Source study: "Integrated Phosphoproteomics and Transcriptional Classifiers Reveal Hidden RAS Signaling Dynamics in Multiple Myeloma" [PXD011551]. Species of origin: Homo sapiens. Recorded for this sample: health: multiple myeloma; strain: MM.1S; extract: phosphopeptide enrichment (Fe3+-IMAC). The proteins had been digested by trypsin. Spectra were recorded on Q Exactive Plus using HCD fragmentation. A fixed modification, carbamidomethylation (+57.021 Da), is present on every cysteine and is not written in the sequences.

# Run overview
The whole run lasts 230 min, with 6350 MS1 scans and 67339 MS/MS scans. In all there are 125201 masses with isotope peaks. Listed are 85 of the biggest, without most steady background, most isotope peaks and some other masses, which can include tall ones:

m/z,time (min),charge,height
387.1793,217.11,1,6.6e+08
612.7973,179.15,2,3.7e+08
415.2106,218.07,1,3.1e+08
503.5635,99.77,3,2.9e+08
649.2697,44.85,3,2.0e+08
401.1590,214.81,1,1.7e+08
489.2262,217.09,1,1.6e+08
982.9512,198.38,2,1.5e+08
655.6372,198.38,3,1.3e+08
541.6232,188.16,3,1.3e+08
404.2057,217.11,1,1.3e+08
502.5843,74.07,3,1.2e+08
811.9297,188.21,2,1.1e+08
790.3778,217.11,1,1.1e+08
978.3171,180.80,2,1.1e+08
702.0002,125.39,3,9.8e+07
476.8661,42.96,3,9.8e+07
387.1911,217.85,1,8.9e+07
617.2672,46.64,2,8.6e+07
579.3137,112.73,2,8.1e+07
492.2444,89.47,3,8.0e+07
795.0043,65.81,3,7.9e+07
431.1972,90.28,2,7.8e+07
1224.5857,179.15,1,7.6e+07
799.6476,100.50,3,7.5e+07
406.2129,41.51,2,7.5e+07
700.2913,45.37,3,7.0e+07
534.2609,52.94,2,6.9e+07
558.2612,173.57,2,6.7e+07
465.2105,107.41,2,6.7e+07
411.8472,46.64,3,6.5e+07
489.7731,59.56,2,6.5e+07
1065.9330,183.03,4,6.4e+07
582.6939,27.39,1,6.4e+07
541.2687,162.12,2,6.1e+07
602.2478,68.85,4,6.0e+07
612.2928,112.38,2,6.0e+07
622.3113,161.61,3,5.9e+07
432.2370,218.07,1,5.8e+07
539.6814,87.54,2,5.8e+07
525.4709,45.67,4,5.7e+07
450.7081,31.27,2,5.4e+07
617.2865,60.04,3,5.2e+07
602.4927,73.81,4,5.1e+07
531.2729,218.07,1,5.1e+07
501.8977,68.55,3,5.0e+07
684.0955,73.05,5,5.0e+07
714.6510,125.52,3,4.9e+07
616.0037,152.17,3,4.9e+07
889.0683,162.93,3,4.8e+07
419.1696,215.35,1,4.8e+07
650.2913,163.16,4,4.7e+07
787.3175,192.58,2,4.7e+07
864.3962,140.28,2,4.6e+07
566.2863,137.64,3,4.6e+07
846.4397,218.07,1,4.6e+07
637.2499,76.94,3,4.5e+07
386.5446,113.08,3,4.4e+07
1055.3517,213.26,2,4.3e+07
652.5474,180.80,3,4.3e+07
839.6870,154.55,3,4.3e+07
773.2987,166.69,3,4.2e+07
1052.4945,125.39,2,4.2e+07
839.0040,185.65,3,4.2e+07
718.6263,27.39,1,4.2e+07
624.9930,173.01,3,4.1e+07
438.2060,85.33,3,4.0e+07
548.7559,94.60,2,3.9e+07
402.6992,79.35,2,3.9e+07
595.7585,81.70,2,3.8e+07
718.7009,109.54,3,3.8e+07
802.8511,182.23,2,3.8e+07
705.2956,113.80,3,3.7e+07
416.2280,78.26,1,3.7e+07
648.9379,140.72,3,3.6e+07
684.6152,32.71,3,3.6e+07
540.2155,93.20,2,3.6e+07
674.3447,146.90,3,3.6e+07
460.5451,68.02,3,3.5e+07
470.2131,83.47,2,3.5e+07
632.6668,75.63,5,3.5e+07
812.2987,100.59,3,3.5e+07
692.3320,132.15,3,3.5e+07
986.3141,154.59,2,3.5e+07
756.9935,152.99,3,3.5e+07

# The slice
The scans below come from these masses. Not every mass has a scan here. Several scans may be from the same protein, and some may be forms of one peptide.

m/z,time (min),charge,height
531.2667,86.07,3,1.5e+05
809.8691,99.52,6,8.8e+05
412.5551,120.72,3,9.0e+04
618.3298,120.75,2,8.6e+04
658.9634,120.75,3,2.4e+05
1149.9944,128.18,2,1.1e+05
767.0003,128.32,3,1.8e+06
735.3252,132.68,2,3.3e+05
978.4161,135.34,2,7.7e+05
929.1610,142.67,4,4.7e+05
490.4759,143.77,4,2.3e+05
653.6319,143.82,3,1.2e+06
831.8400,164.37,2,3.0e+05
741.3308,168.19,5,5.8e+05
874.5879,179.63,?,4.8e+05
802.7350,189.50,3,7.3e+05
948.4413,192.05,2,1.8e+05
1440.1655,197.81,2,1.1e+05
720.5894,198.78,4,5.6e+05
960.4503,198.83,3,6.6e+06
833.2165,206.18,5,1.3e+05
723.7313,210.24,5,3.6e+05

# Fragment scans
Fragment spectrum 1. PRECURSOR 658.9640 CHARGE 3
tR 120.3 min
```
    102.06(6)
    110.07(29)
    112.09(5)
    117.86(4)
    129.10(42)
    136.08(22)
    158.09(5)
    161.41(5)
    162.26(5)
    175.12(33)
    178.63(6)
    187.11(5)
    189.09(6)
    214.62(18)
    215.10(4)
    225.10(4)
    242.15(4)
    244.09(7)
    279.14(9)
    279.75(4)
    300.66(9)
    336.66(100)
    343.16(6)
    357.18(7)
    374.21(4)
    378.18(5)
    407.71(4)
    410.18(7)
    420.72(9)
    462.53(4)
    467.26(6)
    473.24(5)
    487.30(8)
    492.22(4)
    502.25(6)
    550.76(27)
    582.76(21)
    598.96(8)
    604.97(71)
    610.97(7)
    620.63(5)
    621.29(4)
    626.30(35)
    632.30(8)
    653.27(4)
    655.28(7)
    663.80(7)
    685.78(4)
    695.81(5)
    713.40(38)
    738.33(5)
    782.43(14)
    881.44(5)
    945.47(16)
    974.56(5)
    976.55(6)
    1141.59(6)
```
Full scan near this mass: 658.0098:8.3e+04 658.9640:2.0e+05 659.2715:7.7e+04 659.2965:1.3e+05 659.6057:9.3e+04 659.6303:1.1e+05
Best candidate: RRDEDM(+15.99)LYS(+79.97)PELAQR
Reliability: 99%
Peaks accounted for: y(1) (175.12); y(3) (374.21); y(4) (487.30); y(6) (713.40); b(3)++ (214.62); b(4)++ (279.14); b(5)++ (336.66); b(6)++ (410.18); y(1)-NH3 (158.09); y(3)-NH3 (357.18); y(7)-H3PO4 (782.43); y(8)-H3PO4 (945.47); y(8)-H3PO4++ (473.24); b(5)-NH3 (655.28); b(9)-H3PO4++ (582.76); b(11)-H3PO4++ (695.81); precursor-H3PO4+++ (626.30); Imm-E (102.06); Imm-R-NH3 (112.09); Imm-Y (136.08)

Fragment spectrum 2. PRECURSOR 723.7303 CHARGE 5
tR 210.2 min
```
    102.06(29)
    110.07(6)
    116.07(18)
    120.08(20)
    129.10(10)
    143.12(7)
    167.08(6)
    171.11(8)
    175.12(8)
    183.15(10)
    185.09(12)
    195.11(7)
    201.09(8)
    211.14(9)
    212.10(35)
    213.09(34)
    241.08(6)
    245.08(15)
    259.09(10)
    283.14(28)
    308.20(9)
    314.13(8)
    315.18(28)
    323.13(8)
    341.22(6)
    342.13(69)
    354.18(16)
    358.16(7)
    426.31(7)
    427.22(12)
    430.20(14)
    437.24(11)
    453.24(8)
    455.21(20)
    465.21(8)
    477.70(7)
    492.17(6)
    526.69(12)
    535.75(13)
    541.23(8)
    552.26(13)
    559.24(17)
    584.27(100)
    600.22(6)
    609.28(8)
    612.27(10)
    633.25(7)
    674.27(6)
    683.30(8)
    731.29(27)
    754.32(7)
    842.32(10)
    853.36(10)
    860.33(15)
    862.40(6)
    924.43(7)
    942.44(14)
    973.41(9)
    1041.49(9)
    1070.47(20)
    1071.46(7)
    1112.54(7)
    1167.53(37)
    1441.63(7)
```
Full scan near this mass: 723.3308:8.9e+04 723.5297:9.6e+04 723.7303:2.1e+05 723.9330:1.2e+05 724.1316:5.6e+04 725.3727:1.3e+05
Best candidate: LGLGIDEDEVAAEEPNAAVPDEIPPLEGDEDAS(+79.97)R picked at isotope +2
Reliability: 90%
Peaks accounted for: y(1) (175.12); y(11)++ (633.25); y(13)++ (754.32); b(2) (171.11); b(4) (341.22); b(9) (942.44); b(10) (1041.49); b(11) (1112.54); y(3)-H3PO4 (315.18); y(4)-H3PO4 (430.20); y(5)-H3PO4 (559.24); y(6)-H3PO4 (674.27); y(7)-H3PO4 (731.29); y(8)-H3PO4 (860.33); y(9)-H3PO4 (973.41); y(10)-H3PO4 (1070.47); y(10)-H3PO4++ (535.75); y(11)-H3PO4 (1167.53); y(11)-H3PO4++ (584.27); b(9)-H2O (924.43); a(2) (143.12); int. PNA (283.14); int. IPP (308.20); int. PDE (342.13); int. PNAA (354.18); int. IDE (358.16); int. PNAAV (453.24); int. PDEI (455.21); int. PDEIP (552.26); int. PPLEGD (609.28); Imm-E (102.06)

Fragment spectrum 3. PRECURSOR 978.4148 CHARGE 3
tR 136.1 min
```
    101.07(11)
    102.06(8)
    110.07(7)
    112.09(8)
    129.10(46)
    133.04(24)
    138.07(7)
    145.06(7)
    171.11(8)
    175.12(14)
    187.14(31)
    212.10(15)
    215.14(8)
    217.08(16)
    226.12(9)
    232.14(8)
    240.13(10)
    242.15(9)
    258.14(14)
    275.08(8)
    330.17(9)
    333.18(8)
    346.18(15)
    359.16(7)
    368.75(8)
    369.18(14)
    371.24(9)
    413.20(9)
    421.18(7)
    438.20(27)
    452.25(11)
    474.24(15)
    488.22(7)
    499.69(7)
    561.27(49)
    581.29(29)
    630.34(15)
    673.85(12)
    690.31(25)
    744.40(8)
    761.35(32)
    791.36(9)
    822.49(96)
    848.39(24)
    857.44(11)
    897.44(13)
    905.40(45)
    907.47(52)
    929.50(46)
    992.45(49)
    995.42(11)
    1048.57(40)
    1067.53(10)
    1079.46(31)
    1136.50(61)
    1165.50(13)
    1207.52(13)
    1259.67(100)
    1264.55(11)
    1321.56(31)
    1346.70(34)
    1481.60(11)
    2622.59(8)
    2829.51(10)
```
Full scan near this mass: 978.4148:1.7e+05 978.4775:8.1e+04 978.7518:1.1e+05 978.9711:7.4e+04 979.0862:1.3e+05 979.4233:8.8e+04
Best candidate: LQDS(+79.97)RSLDGLSEACGGAGSSGSAESGAGGGR
Reliability: 55%
Next best: LQDSRS(+79.97)LDGLSEACGGAGSSGSAESGAGGGR, 45%
The doubt is over which residue is modified.
Fragments explained for the first candidate: y(1) (175.12); y(2) (232.14); y(4) (346.18); y(6) (474.24); y(7) (561.27); y(8) (690.31); y(9) (761.35); y(10) (848.39); y(11) (905.40); y(12) (992.45); y(13) (1079.46); y(14) (1136.50); y(15) (1207.52); y(16) (1264.55); y(17) (1321.56); y(18) (1481.60); b(2) (242.15); b(8) (995.42); b(10) (1165.50); y(12)-NH3++ (488.22); b(8)-H3PO4 (897.44); b(10)-H3PO4 (1067.53); int. GLS-H2O (240.13); int. GLS (258.14); int. CGG (275.08); Imm-Q (101.07); Imm-E (102.06); Imm-R-NH3 (112.09); Imm-C(cam) (133.04)

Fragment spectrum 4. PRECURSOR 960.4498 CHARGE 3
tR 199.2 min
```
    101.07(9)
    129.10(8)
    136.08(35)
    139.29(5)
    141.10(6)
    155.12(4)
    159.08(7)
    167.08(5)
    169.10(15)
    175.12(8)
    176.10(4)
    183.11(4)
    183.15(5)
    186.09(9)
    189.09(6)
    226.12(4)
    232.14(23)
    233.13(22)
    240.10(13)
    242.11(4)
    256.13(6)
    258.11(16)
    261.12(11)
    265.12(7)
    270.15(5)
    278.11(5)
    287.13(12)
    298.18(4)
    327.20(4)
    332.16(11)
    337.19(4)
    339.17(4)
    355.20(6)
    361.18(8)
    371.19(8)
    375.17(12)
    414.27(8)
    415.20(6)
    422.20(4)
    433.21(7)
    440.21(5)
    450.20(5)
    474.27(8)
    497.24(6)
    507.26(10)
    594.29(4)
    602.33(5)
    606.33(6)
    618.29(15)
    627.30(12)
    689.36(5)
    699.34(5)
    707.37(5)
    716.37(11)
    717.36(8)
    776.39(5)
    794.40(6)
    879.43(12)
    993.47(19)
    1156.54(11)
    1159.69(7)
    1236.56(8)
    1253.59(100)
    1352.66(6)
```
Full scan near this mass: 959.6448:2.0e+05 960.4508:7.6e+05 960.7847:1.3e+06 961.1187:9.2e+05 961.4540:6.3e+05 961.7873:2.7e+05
Best candidate: TSSISGPLS(+79.97)PAYTGQVPYNYNQLEGR
Reliability: 45%
Next best: TSSISGPLSPAY(+79.97)TGQVPYNYNQLEGR, 15%; TSS(+79.97)ISGPLSPAYTGQVPYNYNQLEGR, 10%; TSSIS(+79.97)GPLSPAYTGQVPYNYNQLEGR, 5%; something else, 25%
The doubt is over which residue is modified.
Fragments explained for the first candidate: y(1) (175.12); y(2) (232.14); y(3) (361.18); y(4) (474.27); y(5) (602.33); y(6) (716.37); y(7) (879.43); y(8) (993.47); y(8)++ (497.24); y(9) (1156.54); y(10) (1253.59); y(10)++ (627.30); y(11) (1352.66); b(2) (189.09); y(6)-NH3 (699.34); y(10)-NH3 (1236.56); y(10)-H2O++ (618.29); b(3)-H2O (258.11); b(4)-H2O (371.19); int. PA-CO (141.10); int. TG (159.08); int. PA (169.10); int. GQ (186.09); int. PY-CO (233.13); int. SGP (242.11); int. PY (261.12); int. YT (265.12); int. YN (278.11); int. TGQ (287.13); int. PAY (332.16); int. ISGP (355.20); int. PYN (375.17); int. PAYT (433.21); int. YTGQ (450.20); Imm-Q (101.07); Imm-Y (136.08)

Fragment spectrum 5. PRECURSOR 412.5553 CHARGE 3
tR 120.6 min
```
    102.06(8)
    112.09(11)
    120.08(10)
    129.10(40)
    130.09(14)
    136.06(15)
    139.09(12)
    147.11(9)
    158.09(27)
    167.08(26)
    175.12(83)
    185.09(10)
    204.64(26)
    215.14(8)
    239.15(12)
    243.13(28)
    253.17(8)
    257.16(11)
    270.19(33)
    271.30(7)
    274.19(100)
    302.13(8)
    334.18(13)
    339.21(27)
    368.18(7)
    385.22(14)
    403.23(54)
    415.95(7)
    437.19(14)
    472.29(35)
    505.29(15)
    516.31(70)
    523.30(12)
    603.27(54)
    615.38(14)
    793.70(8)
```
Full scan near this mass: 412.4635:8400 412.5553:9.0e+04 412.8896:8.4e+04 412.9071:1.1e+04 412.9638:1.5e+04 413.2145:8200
Best candidate: LRS(+79.97)PSVLEVR
Reliability: 98%
Peaks accounted for: y(1) (175.12); y(2) (274.19); y(3) (403.23); y(4) (516.31); y(5) (615.38); b(2) (270.19); b(3) (437.19); y(1)-NH3 (158.09); y(2)-NH3 (257.16); y(3)-H2O (385.22); b(2)-NH3 (253.17); b(3)-H3PO4 (339.21); b(5)-H3PO4 (523.30); b(5)-H2O (603.27); b(5)-H2O++ (302.13); int. PS-H2O (167.08); int. PS (185.09); int. LE-CO (215.14); int. LE (243.13); Imm-E (102.06); Imm-R-NH3 (112.09)

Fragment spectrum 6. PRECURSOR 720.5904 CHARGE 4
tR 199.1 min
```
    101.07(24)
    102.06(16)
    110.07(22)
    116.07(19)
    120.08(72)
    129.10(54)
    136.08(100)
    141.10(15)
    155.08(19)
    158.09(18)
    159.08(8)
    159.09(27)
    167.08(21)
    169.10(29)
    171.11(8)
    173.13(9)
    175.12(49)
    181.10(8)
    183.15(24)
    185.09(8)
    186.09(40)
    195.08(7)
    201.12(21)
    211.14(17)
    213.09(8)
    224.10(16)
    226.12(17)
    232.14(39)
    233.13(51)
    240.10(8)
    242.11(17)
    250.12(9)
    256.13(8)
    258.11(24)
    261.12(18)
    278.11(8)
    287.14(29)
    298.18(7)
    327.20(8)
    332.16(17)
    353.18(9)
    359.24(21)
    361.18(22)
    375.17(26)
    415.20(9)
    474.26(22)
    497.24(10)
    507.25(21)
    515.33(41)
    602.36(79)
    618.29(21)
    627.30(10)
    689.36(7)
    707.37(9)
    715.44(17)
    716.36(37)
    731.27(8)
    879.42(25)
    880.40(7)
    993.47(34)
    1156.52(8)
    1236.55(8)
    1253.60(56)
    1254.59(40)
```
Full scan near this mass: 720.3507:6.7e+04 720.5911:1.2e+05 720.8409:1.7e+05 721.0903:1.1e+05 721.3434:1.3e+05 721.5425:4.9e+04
Best candidate: TSSISGPLS(+79.97)PAYTGQVPYNYNQLEGR
Reliability: 30%
Next best: TS(+79.97)SISGPLSPAYTGQVPYNYNQLEGR, 20%; TSS(+79.97)ISGPLSPAYTGQVPYNYNQLEGR, 15%; TSSIS(+79.97)GPLSPAYTGQVPYNYNQLEGR, 10%; something else, 25%
The doubt is over which residue is modified.
Fragments explained for the first candidate: y(1) (175.12); y(2) (232.14); y(3) (361.18); y(3)++ (181.10); y(4) (474.26); y(6) (716.36); y(7) (879.42); y(8) (993.47); y(8)++ (497.24); y(9) (1156.52); y(10) (1253.60); y(10)++ (627.30); y(1)-NH3 (158.09); y(10)-NH3 (1236.55); y(10)-H2O++ (618.29); b(3)-H2O (258.11); int. SGP-H2O (224.10); int. SGP (242.11); int. TGQ (287.14); int. PAY (332.16); int. PYN (375.17); Imm-Q (101.07); Imm-E (102.06); Imm-Y (136.08)

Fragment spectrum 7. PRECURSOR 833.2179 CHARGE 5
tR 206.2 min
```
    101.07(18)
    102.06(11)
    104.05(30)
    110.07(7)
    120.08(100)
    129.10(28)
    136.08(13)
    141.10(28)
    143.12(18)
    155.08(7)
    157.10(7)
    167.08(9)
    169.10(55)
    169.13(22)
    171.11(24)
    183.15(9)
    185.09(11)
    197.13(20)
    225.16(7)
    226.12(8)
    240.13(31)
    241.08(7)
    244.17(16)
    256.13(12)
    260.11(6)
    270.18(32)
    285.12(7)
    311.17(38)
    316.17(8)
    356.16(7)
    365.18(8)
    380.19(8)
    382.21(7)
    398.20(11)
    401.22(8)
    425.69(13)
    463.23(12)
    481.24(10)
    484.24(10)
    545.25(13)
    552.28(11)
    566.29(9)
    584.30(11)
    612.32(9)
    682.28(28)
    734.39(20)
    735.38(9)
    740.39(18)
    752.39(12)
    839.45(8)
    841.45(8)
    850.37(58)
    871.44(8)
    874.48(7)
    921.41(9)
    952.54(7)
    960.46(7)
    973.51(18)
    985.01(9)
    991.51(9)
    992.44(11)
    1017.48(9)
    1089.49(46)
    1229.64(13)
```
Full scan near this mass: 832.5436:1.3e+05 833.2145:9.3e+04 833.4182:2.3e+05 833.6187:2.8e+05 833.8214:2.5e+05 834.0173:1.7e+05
Best candidate: GLVMQCSQLLVKPISADQMFVSAPVNSTAPAAPAPSSS(+79.97)PK
Reliability: 75%
Next best: GLVMQCSQLLVKPISADQMFVSAPVNSTAPAAPAPSS(+79.97)SPK, 10%; GLVMQCSQLLVKPISADQMFVSAPVNSTAPAAPAPS(+79.97)SSPK, 5%
The doubt is over which residue is modified.
Fragments explained for the first candidate: y(2) (244.17); y(6) (682.28); y(8) (850.37); y(8)++ (425.69); y(9) (921.41); y(10) (992.44); y(11) (1089.49); y(11)++ (545.25); b(2) (171.11); b(3) (270.18); b(4) (401.22); b(9) (1017.48); b(11) (1229.64); b(18)++ (985.01); y(1)-H2O (129.10); y(3)-H3PO4++ (157.10); y(6)-H3PO4 (584.30); y(8)-H3PO4 (752.39); y(11)-H3PO4 (991.51); a(2) (143.12); int. AP-CO (141.10); int. PS-H2O (167.08); int. AP (169.10); int. PV-CO (169.13); int. PS (185.09); int. PV (197.13); int. APA (240.13); int. SAP (256.13); int. MQ (260.11); int. PVN (311.17); int. APVN (382.21); int. PVNS (398.20); int. PISAD (484.24); Imm-Q (101.07); Imm-M (104.05); Imm-F (120.08)

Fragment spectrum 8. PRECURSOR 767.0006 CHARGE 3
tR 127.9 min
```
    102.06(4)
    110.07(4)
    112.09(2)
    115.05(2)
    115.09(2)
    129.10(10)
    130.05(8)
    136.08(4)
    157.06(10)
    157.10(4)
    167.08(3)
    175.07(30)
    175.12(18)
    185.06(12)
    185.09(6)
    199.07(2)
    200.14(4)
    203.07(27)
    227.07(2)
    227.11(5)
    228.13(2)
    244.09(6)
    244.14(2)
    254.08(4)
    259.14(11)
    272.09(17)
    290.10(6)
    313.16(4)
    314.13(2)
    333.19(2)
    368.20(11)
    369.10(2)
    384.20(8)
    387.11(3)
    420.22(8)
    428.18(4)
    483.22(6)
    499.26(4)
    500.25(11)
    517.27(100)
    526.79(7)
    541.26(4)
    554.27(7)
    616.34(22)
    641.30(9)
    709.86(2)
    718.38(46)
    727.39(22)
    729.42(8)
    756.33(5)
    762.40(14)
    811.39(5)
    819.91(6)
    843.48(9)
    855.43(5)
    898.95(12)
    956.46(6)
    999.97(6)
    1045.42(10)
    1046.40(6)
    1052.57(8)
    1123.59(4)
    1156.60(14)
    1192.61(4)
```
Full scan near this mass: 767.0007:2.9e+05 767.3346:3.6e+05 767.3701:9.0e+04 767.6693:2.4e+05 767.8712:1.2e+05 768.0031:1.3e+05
Best candidate: DSSDSADGRAT(+79.97)PSENLVPSSAR
Reliability: 95%
Peaks accounted for: y(1) (175.12); y(3) (333.19); y(4) (420.22); y(5) (517.27); y(5)++ (259.14); y(6) (616.34); y(7) (729.42); y(11) (1156.60); y(15)++ (811.39); b(2) (203.07); b(3) (290.10); y(5)-H2O (499.26); y(5)-NH3 (500.25); y(15)-H3PO4++ (762.40); y(16)-H3PO4++ (819.91); y(17)-H3PO4++ (855.43); y(18)-H3PO4++ (898.95); y(19)-H3PO4++ (956.46); y(20)-H3PO4++ (999.97); b(2)-H2O (185.06); b(3)-H2O (272.09); b(4)-H2O (387.11); b(11)-H3PO4 (1045.42); a(2) (175.07); int. PS-CO (157.10); int. PS-H2O (167.08); int. PS (185.09); int. NL-CO (200.14); int. NL (228.13); int. EN (244.09); int. PSE (314.13); int. PSEN (428.18); int. PSENL (541.26); Imm-E (102.06); Imm-R-NH3 (112.09)

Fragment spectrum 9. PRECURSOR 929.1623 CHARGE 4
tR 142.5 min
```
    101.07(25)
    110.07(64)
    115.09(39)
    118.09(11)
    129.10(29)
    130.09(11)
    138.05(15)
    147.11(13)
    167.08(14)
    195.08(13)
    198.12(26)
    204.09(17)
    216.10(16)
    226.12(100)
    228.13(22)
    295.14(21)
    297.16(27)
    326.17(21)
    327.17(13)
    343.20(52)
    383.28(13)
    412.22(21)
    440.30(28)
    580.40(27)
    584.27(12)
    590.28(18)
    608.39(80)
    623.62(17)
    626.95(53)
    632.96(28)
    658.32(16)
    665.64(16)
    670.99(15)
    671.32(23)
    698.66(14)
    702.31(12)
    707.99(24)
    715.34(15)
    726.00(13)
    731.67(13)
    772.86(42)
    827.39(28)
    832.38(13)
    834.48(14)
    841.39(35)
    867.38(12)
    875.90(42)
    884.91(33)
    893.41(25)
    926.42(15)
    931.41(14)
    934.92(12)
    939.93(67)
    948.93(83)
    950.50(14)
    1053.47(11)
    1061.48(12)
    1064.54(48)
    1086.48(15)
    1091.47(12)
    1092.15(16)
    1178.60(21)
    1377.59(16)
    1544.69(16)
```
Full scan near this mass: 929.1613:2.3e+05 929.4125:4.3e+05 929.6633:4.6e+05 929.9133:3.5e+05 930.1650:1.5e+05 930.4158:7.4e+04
Best candidate: RLLGPAPEDDGGHNDHSQPQASQDQDSHTLS(+79.97)PQV
Reliability: 65%
Next best: RLLGPAPEDDGGHNDHSQPQASQDQDS(+79.97)HTLSPQV, 15%; RLLGPAPEDDGGHNDHSQPQAS(+79.97)QDQDSHTLSPQV, 10%; RLLGPAPEDDGGHNDHSQPQASQDQDSHT(+79.97)LSPQV, 5%
The doubt is over which residue is modified.
Fragments explained for the first candidate: y(1) (118.09); y(3) (343.20); b(3) (383.28); b(4) (440.30); b(6) (608.39); b(8) (834.48); b(10) (1064.54); b(13)++ (658.32); b(14)++ (715.34); b(15)++ (772.86); b(16)++ (841.39); b(17)++ (884.91); b(17)+++ (590.28); b(18)++ (948.93); b(18)+++ (632.96); b(20)++ (1061.48); b(20)+++ (707.99); b(21)+++ (731.67); y(2)-H2O (228.13); y(3)-NH3 (326.17); y(4)-H3PO4 (412.22); b(16)-H2O++ (832.38); b(17)-H2O++ (875.90); b(18)-H2O++ (939.93); a(6) (580.40); int. QP-CO (198.12); int. SQ (216.10); int. QP (226.12); int. PQA (297.16); Imm-Q (101.07); Imm-H (110.07)

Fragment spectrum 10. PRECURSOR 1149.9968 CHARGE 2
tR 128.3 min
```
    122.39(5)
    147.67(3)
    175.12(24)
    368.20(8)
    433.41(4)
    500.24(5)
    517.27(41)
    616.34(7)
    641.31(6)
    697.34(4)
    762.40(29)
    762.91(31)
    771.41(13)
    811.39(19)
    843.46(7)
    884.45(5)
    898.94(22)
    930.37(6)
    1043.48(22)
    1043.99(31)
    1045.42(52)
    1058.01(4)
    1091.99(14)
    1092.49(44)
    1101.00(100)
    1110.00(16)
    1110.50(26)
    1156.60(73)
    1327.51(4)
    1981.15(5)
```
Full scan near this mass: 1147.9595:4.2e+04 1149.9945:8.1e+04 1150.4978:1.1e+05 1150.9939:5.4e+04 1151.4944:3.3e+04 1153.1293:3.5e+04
The same neutral mass as scan 8, in a different charge state and at about the same time. Recurring here: that scan's y(1), y(5), y(6), y(11) and y(15)++.
Best candidate: DSSDSADGRAT(+79.97)PSENLVPSSAR
Reliability: 90%
Peaks accounted for: y(1) (175.12); y(5) (517.27); y(6) (616.34); y(8) (843.46); y(11) (1156.60); y(15)++ (811.39); y(15)-H3PO4++ (762.40); y(18)-H3PO4++ (898.94); b(11)-H3PO4 (1045.42); precursor-H3PO4++ (1101.00); y(15)-H3PO4++ iso1 (762.91)

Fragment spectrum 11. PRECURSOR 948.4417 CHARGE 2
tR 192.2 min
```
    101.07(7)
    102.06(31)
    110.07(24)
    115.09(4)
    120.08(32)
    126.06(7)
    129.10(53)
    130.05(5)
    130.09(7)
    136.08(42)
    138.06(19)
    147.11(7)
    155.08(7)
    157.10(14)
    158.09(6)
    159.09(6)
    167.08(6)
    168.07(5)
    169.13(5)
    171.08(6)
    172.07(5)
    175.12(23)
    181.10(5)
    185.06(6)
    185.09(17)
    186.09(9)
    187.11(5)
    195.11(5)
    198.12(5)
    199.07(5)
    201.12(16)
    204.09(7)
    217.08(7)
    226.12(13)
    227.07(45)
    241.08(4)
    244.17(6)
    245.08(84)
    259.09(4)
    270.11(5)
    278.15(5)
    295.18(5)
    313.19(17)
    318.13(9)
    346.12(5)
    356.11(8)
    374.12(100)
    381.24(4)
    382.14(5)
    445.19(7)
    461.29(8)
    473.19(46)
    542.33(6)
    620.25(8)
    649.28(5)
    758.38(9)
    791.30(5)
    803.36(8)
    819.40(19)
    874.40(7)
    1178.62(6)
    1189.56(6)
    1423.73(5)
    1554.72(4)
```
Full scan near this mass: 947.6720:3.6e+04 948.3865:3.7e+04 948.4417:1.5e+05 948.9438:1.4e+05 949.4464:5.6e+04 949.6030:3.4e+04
Best candidate: (+42.01)-SDEVFSTTLAYTKS(+79.97)PK
Reliability: 98%
Peaks accounted for: y(1) (147.11); y(2) (244.17); y(6) (803.36); y(7) (874.40); b(1) (130.05); b(2) (245.08); b(3) (374.12); b(4) (473.19); b(5) (620.25); y(1)-H2O (129.10); y(1)-NH3 (130.09); y(3)-H3PO4 (313.19); y(5)-H3PO4 (542.33); y(11)-H3PO4 (1178.62); b(2)-H2O (227.07); b(3)-H2O (356.11); b(14)-H3PO4 (1554.72); a(1) (102.06); a(2) (217.08); a(3) (346.12); a(4) (445.19); Imm-F (120.08); Imm-Y (136.08)

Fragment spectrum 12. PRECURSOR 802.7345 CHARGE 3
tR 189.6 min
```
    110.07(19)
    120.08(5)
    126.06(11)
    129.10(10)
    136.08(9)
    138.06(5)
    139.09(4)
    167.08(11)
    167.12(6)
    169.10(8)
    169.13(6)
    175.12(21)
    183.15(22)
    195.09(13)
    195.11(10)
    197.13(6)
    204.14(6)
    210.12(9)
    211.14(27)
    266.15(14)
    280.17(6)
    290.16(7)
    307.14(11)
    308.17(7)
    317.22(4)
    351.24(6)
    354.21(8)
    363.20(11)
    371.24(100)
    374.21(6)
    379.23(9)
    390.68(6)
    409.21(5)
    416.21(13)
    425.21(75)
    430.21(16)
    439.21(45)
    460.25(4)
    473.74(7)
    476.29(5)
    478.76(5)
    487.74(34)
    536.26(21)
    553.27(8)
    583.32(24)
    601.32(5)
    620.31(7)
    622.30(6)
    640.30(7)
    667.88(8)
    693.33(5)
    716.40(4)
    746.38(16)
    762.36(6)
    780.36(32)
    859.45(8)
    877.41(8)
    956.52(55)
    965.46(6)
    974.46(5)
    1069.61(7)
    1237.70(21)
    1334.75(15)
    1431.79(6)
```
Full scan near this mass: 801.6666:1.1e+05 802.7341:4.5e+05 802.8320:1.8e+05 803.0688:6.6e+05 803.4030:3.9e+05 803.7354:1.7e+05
Best candidate: HGLTSGSAS(+79.97)PPPPALPLYPDPVR
Reliability: 95%
Peaks accounted for: y(1) (175.12); y(3) (371.24); y(5) (583.32); y(6) (746.38); y(8) (956.52); y(8)++ (478.76); y(9) (1069.61); y(11) (1237.70); y(12) (1334.75); y(12)++ (667.88); y(13) (1431.79); y(13)++ (716.40); b(2) (195.09); b(3) (308.17); b(4) (409.21); b(6) (553.27); b(7) (640.30); y(3)-NH3 (354.21); b(3)-H2O (290.16); b(7)-H2O (622.30); b(8)-H2O (693.33); b(9)-H3PO4 (780.36); b(9)-H3PO4++ (390.68); b(10)-H3PO4 (877.41); b(10)-H3PO4++ (439.21); b(11)-H3PO4 (974.46); b(11)-H3PO4++ (487.74); b(12)-H3PO4++ (536.26); b(14)-H3PO4++ (620.31); int. PP-CO (167.12); int. PA (169.10); int. PV-CO (169.13); int. LP-CO (183.15); int. PP (195.11); int. PV (197.13); int. LP (211.14); int. PPA (266.15); int. PPPA (363.20); int. PLY (374.21); int. PPAL (379.23); int. PPPPA (460.25); int. PPPAL (476.29); Imm-H (110.07); Imm-Y (136.08)

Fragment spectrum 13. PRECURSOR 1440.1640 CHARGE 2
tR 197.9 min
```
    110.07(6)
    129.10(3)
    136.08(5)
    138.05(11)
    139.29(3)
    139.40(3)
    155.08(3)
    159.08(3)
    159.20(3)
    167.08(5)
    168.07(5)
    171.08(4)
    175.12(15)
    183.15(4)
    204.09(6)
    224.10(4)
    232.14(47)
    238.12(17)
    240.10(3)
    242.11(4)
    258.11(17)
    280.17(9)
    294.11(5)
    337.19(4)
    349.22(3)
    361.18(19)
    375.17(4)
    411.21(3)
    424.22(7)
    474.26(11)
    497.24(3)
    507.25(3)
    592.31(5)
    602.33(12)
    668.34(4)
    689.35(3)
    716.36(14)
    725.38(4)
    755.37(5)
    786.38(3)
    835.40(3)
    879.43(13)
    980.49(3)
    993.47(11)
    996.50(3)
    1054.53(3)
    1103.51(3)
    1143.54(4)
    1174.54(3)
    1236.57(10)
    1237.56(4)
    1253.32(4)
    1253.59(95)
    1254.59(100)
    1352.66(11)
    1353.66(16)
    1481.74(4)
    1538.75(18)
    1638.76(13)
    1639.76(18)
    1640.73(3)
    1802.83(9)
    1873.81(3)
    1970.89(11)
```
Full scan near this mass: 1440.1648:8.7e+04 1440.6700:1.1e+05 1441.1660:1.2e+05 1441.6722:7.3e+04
Best candidate: TSSISGPLS(+79.97)PAYTGQVPYNYNQLEGR
Reliability: 50%
Next best: TSSIS(+79.97)GPLSPAYTGQVPYNYNQLEGR, 15%; T(+79.97)SSISGPLSPAYTGQVPYNYNQLEGR, 10%; TS(+79.97)SISGPLSPAYTGQVPYNYNQLEGR, 5%; something else, 20%
The doubt is over which residue is modified.
Fragments explained for the first candidate: y(1) (175.12); y(2) (232.14); y(3) (361.18); y(4) (474.26); y(5) (602.33); y(6) (716.36); y(7) (879.43); y(8) (993.47); y(10) (1253.59); y(11) (1352.66); y(10)-NH3 (1236.57); y(22)-NH3++ (1237.56); b(2)-H2O (171.08); b(3)-H2O (258.11); b(8)-H2O (725.38); b(11)-H3PO4 (980.49); int. GP (155.08); int. TG (159.08); int. SGP-H2O (224.10); int. SGP (242.11); int. PYN (375.17); Imm-Y (136.08); y(10) iso1 (1254.59); y(11) iso1 (1353.66)

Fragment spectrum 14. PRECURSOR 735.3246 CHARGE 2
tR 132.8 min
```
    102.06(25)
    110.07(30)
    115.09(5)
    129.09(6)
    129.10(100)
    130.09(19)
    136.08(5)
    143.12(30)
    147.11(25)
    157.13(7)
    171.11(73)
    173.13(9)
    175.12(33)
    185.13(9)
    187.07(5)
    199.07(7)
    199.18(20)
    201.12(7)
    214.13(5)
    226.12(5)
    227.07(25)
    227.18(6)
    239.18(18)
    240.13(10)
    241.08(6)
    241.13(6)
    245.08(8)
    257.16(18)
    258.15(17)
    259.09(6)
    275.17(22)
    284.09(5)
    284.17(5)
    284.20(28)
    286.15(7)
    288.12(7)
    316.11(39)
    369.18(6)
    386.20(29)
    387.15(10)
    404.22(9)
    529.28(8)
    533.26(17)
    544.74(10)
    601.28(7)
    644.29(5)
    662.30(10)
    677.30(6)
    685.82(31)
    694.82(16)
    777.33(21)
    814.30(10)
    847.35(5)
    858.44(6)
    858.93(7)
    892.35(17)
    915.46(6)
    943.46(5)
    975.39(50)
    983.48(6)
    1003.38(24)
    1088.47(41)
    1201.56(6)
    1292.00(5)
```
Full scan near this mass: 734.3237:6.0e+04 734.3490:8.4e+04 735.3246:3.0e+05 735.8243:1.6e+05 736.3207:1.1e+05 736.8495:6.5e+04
Best candidate: VAILT(+79.97)DDEEEQK
Reliability: 99%
Peaks accounted for: y(1) (147.11); y(2) (275.17); y(3) (404.22); y(4) (533.26); y(5) (662.30); y(6) (777.33); y(7) (892.35); b(2) (171.11); b(3) (284.20); y(1)-H2O (129.10); y(1)-NH3 (130.09); y(2)-H2O (257.16); y(2)-NH3 (258.15); y(3)-H2O (386.20); y(5)-H2O (644.29); y(8)-H3PO4 (975.39); y(9)-H3PO4 (1088.47); y(9)-H3PO4++ (544.74); y(10)-H3PO4 (1201.56); y(10)-H3PO4++ (601.28); a(2) (143.12); int. AI-CO (157.13); int. AI (185.13); int. IL-CO (199.18); int. DE-H2O (227.07); int. IL (227.18); int. EE-H2O (241.08); int. DE (245.08); int. EE (259.09); int. EEQ (387.15); Imm-E (102.06)

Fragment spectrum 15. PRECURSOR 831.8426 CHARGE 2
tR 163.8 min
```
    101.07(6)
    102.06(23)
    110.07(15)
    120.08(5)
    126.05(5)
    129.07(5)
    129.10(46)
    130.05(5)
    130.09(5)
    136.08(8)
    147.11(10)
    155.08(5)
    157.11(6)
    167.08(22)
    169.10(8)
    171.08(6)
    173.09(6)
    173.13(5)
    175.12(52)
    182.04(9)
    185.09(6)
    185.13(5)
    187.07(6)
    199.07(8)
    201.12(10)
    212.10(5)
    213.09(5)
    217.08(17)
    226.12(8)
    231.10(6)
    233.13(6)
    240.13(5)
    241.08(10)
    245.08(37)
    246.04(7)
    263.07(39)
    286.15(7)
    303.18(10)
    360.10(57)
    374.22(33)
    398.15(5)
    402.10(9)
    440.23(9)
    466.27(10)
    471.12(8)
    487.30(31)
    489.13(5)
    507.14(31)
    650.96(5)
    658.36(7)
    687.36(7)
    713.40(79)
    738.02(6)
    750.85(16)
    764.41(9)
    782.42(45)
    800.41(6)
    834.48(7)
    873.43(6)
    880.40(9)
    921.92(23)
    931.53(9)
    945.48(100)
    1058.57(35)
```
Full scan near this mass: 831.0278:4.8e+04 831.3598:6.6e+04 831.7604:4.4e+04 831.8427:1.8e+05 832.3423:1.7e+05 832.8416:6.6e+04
Relative to scan 1, the neutral mass is about 312.20 Da lighter. Recurring here: scan 1's y(1), y(3), y(4) and y(6).
Best candidate: DEDM(+15.99)LYS(+79.97)PELAQR
Reliability: 99%
Peaks accounted for: y(1) (175.12); y(2) (303.18); y(3) (374.22); y(4) (487.30); y(6) (713.40); y(7) (880.40); b(2) (245.08); b(3) (360.10); b(4) (507.14); y(1)-H2O (157.11); y(2)-NH3 (286.15); y(7)-H3PO4 (782.42); y(8)-H3PO4 (945.48); y(9)-H3PO4 (1058.57); b(4)-H2O (489.13); a(2) (217.08); int. LA (185.13); int. DM(+15.99) (263.07); Imm-Q (101.07); Imm-E (102.06); Imm-Y (136.08)

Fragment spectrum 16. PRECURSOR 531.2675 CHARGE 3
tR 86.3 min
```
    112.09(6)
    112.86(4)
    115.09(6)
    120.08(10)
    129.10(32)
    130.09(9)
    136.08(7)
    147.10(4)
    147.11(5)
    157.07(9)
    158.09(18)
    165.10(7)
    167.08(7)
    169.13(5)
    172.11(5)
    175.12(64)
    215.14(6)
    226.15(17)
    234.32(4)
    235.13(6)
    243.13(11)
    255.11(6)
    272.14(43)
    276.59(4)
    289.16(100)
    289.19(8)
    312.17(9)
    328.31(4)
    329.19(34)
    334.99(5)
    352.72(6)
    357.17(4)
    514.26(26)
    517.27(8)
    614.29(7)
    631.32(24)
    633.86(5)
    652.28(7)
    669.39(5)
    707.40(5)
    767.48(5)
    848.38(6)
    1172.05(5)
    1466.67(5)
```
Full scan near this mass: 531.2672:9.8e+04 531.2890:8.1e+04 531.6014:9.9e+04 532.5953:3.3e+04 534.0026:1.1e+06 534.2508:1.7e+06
Best candidate: SGT(+79.97)TPKPVINSTPGR
Reliability: 35%
Next best: S(+79.97)GTTPKPVINSTPGR, 30%; SGTT(+79.97)PKPVINSTPGR, 30%
The doubt is over which residue is modified.
Fragments explained for the first candidate: y(1) (175.12); y(3) (329.19); y(3)++ (165.10); y(5) (517.27); y(6) (631.32); y(12)++ (633.86); b(8) (848.38); y(1)-NH3 (158.09); y(3)-NH3 (312.17); y(6)-NH3 (614.29); Imm-R-NH3 (112.09)

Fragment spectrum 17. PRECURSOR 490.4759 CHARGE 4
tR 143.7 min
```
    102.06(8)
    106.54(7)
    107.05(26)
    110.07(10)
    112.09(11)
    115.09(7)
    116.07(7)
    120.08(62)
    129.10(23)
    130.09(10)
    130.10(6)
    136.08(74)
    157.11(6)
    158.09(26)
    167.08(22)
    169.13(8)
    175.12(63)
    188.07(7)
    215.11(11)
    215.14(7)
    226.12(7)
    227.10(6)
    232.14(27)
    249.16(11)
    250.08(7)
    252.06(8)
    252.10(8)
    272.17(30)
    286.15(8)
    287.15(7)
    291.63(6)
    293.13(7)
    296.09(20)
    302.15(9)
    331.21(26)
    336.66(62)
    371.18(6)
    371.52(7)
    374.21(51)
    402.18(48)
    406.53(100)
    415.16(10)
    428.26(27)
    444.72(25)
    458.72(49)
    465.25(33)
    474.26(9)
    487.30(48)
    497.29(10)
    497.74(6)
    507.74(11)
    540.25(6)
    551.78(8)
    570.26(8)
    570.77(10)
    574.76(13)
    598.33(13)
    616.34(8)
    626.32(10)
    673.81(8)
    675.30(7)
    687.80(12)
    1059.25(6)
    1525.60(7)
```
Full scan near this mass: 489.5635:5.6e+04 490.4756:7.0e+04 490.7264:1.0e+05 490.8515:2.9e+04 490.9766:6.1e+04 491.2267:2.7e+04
Compared with scan 1, the neutral mass is about 16.00 Da lighter. The peaks in common include that scan's b(5)++, y(1), y(3) and y(4). Moved by the same mass, divided by the ion's charge: that scan's b(6)++ to 402.18.
Best candidate: RRDEDMLYS(+79.97)PELAQR
Reliability: 99%
Peaks accounted for: y(1) (175.12); y(3) (374.21); y(4) (487.30); y(5) (616.34); b(2)++ (157.11); b(5)++ (336.66); b(6)++ (402.18); b(7)++ (458.72); b(8)++ (540.25); y(1)-NH3 (158.09); y(2)-NH3 (286.15); y(5)-H2O (598.33); y(9)-NH3++ (570.26); b(9)-H3PO4++ (574.76); b(11)-H3PO4++ (687.80); int. PE (227.10); Imm-E (102.06); Imm-R-NH3 (112.09); Imm-Y (136.08); y(9)-NH3++ iso1 (570.77)

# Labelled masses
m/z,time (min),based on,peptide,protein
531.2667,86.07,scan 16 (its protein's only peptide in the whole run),SGT(+79.97)TPKPVINSTPGR (site uncertain),CDC5L (rests on one peptide)
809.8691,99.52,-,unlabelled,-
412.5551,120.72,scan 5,LRS(+79.97)PSVLEVR,RAB3IP
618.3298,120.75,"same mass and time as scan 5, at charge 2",LRS(+79.97)PSVLEVR,RAB3IP
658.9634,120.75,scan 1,RRDEDM(+15.99)LYS(+79.97)PELAQR,WBP11
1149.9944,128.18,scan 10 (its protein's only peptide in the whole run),DSSDSADGRAT(+79.97)PSENLVPSSAR,CPSF7 (rests on one peptide)
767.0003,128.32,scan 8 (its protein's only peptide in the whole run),DSSDSADGRAT(+79.97)PSENLVPSSAR,CPSF7 (rests on one peptide)
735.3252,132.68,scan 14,VAILT(+79.97)DDEEEQK,MFSD6
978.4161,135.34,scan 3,LQDS(+79.97)RSLDGLSEACGGAGSSGSAESGAGGGR (site uncertain),BORCS6
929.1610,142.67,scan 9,RLLGPAPEDDGGHNDHSQPQASQDQDSHTLS(+79.97)PQV (site uncertain),ZNF592
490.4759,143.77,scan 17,RRDEDMLYS(+79.97)PELAQR,WBP11
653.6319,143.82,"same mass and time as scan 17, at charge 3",RRDEDMLYS(+79.97)PELAQR,WBP11
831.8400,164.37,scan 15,DEDM(+15.99)LYS(+79.97)PELAQR,WBP11
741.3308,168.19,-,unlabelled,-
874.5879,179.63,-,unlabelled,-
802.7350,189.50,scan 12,HGLTSGSAS(+79.97)PPPPALPLYPDPVR,ZNF592
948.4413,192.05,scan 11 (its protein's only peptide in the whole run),(+42.01)-SDEVFSTTLAYTKS(+79.97)PK,MAP9 (rests on one peptide)
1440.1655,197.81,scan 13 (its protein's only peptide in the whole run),TSSISGPLS(+79.97)PAYTGQVPYNYNQLEGR (only a guess),"SPTBN1, if the peptide is right (rests on one peptide)"
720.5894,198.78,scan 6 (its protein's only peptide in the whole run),TSSISGPLS(+79.97)PAYTGQVPYNYNQLEGR (only a guess),"SPTBN1, if the peptide is right (rests on one peptide)"
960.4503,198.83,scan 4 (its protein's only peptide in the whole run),TSSISGPLS(+79.97)PAYTGQVPYNYNQLEGR (only a guess),"SPTBN1, if the peptide is right (rests on one peptide)"
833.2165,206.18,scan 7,GLVMQCSQLLVKPISADQMFVSAPVNSTAPAAPAPSSS(+79.97)PK (site uncertain),ZNF592
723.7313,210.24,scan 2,LGLGIDEDEVAAEEPNAAVPDEIPPLEGDEDAS(+79.97)R picked at isotope +2,HSP90AB1

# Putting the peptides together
- Scans 1, 15 and 17: 2 peptides of WW domain-binding protein 11 (WBP11, Q9Y2W2). These scans cover residues 229-243 of its 641 residues.
- Scans 7, 9 and 12: 3 peptides of Zinc finger protein 592 (ZNF592, Q92610). These scans cover residues 643-705 and 1234-1267 of its 1267 residues.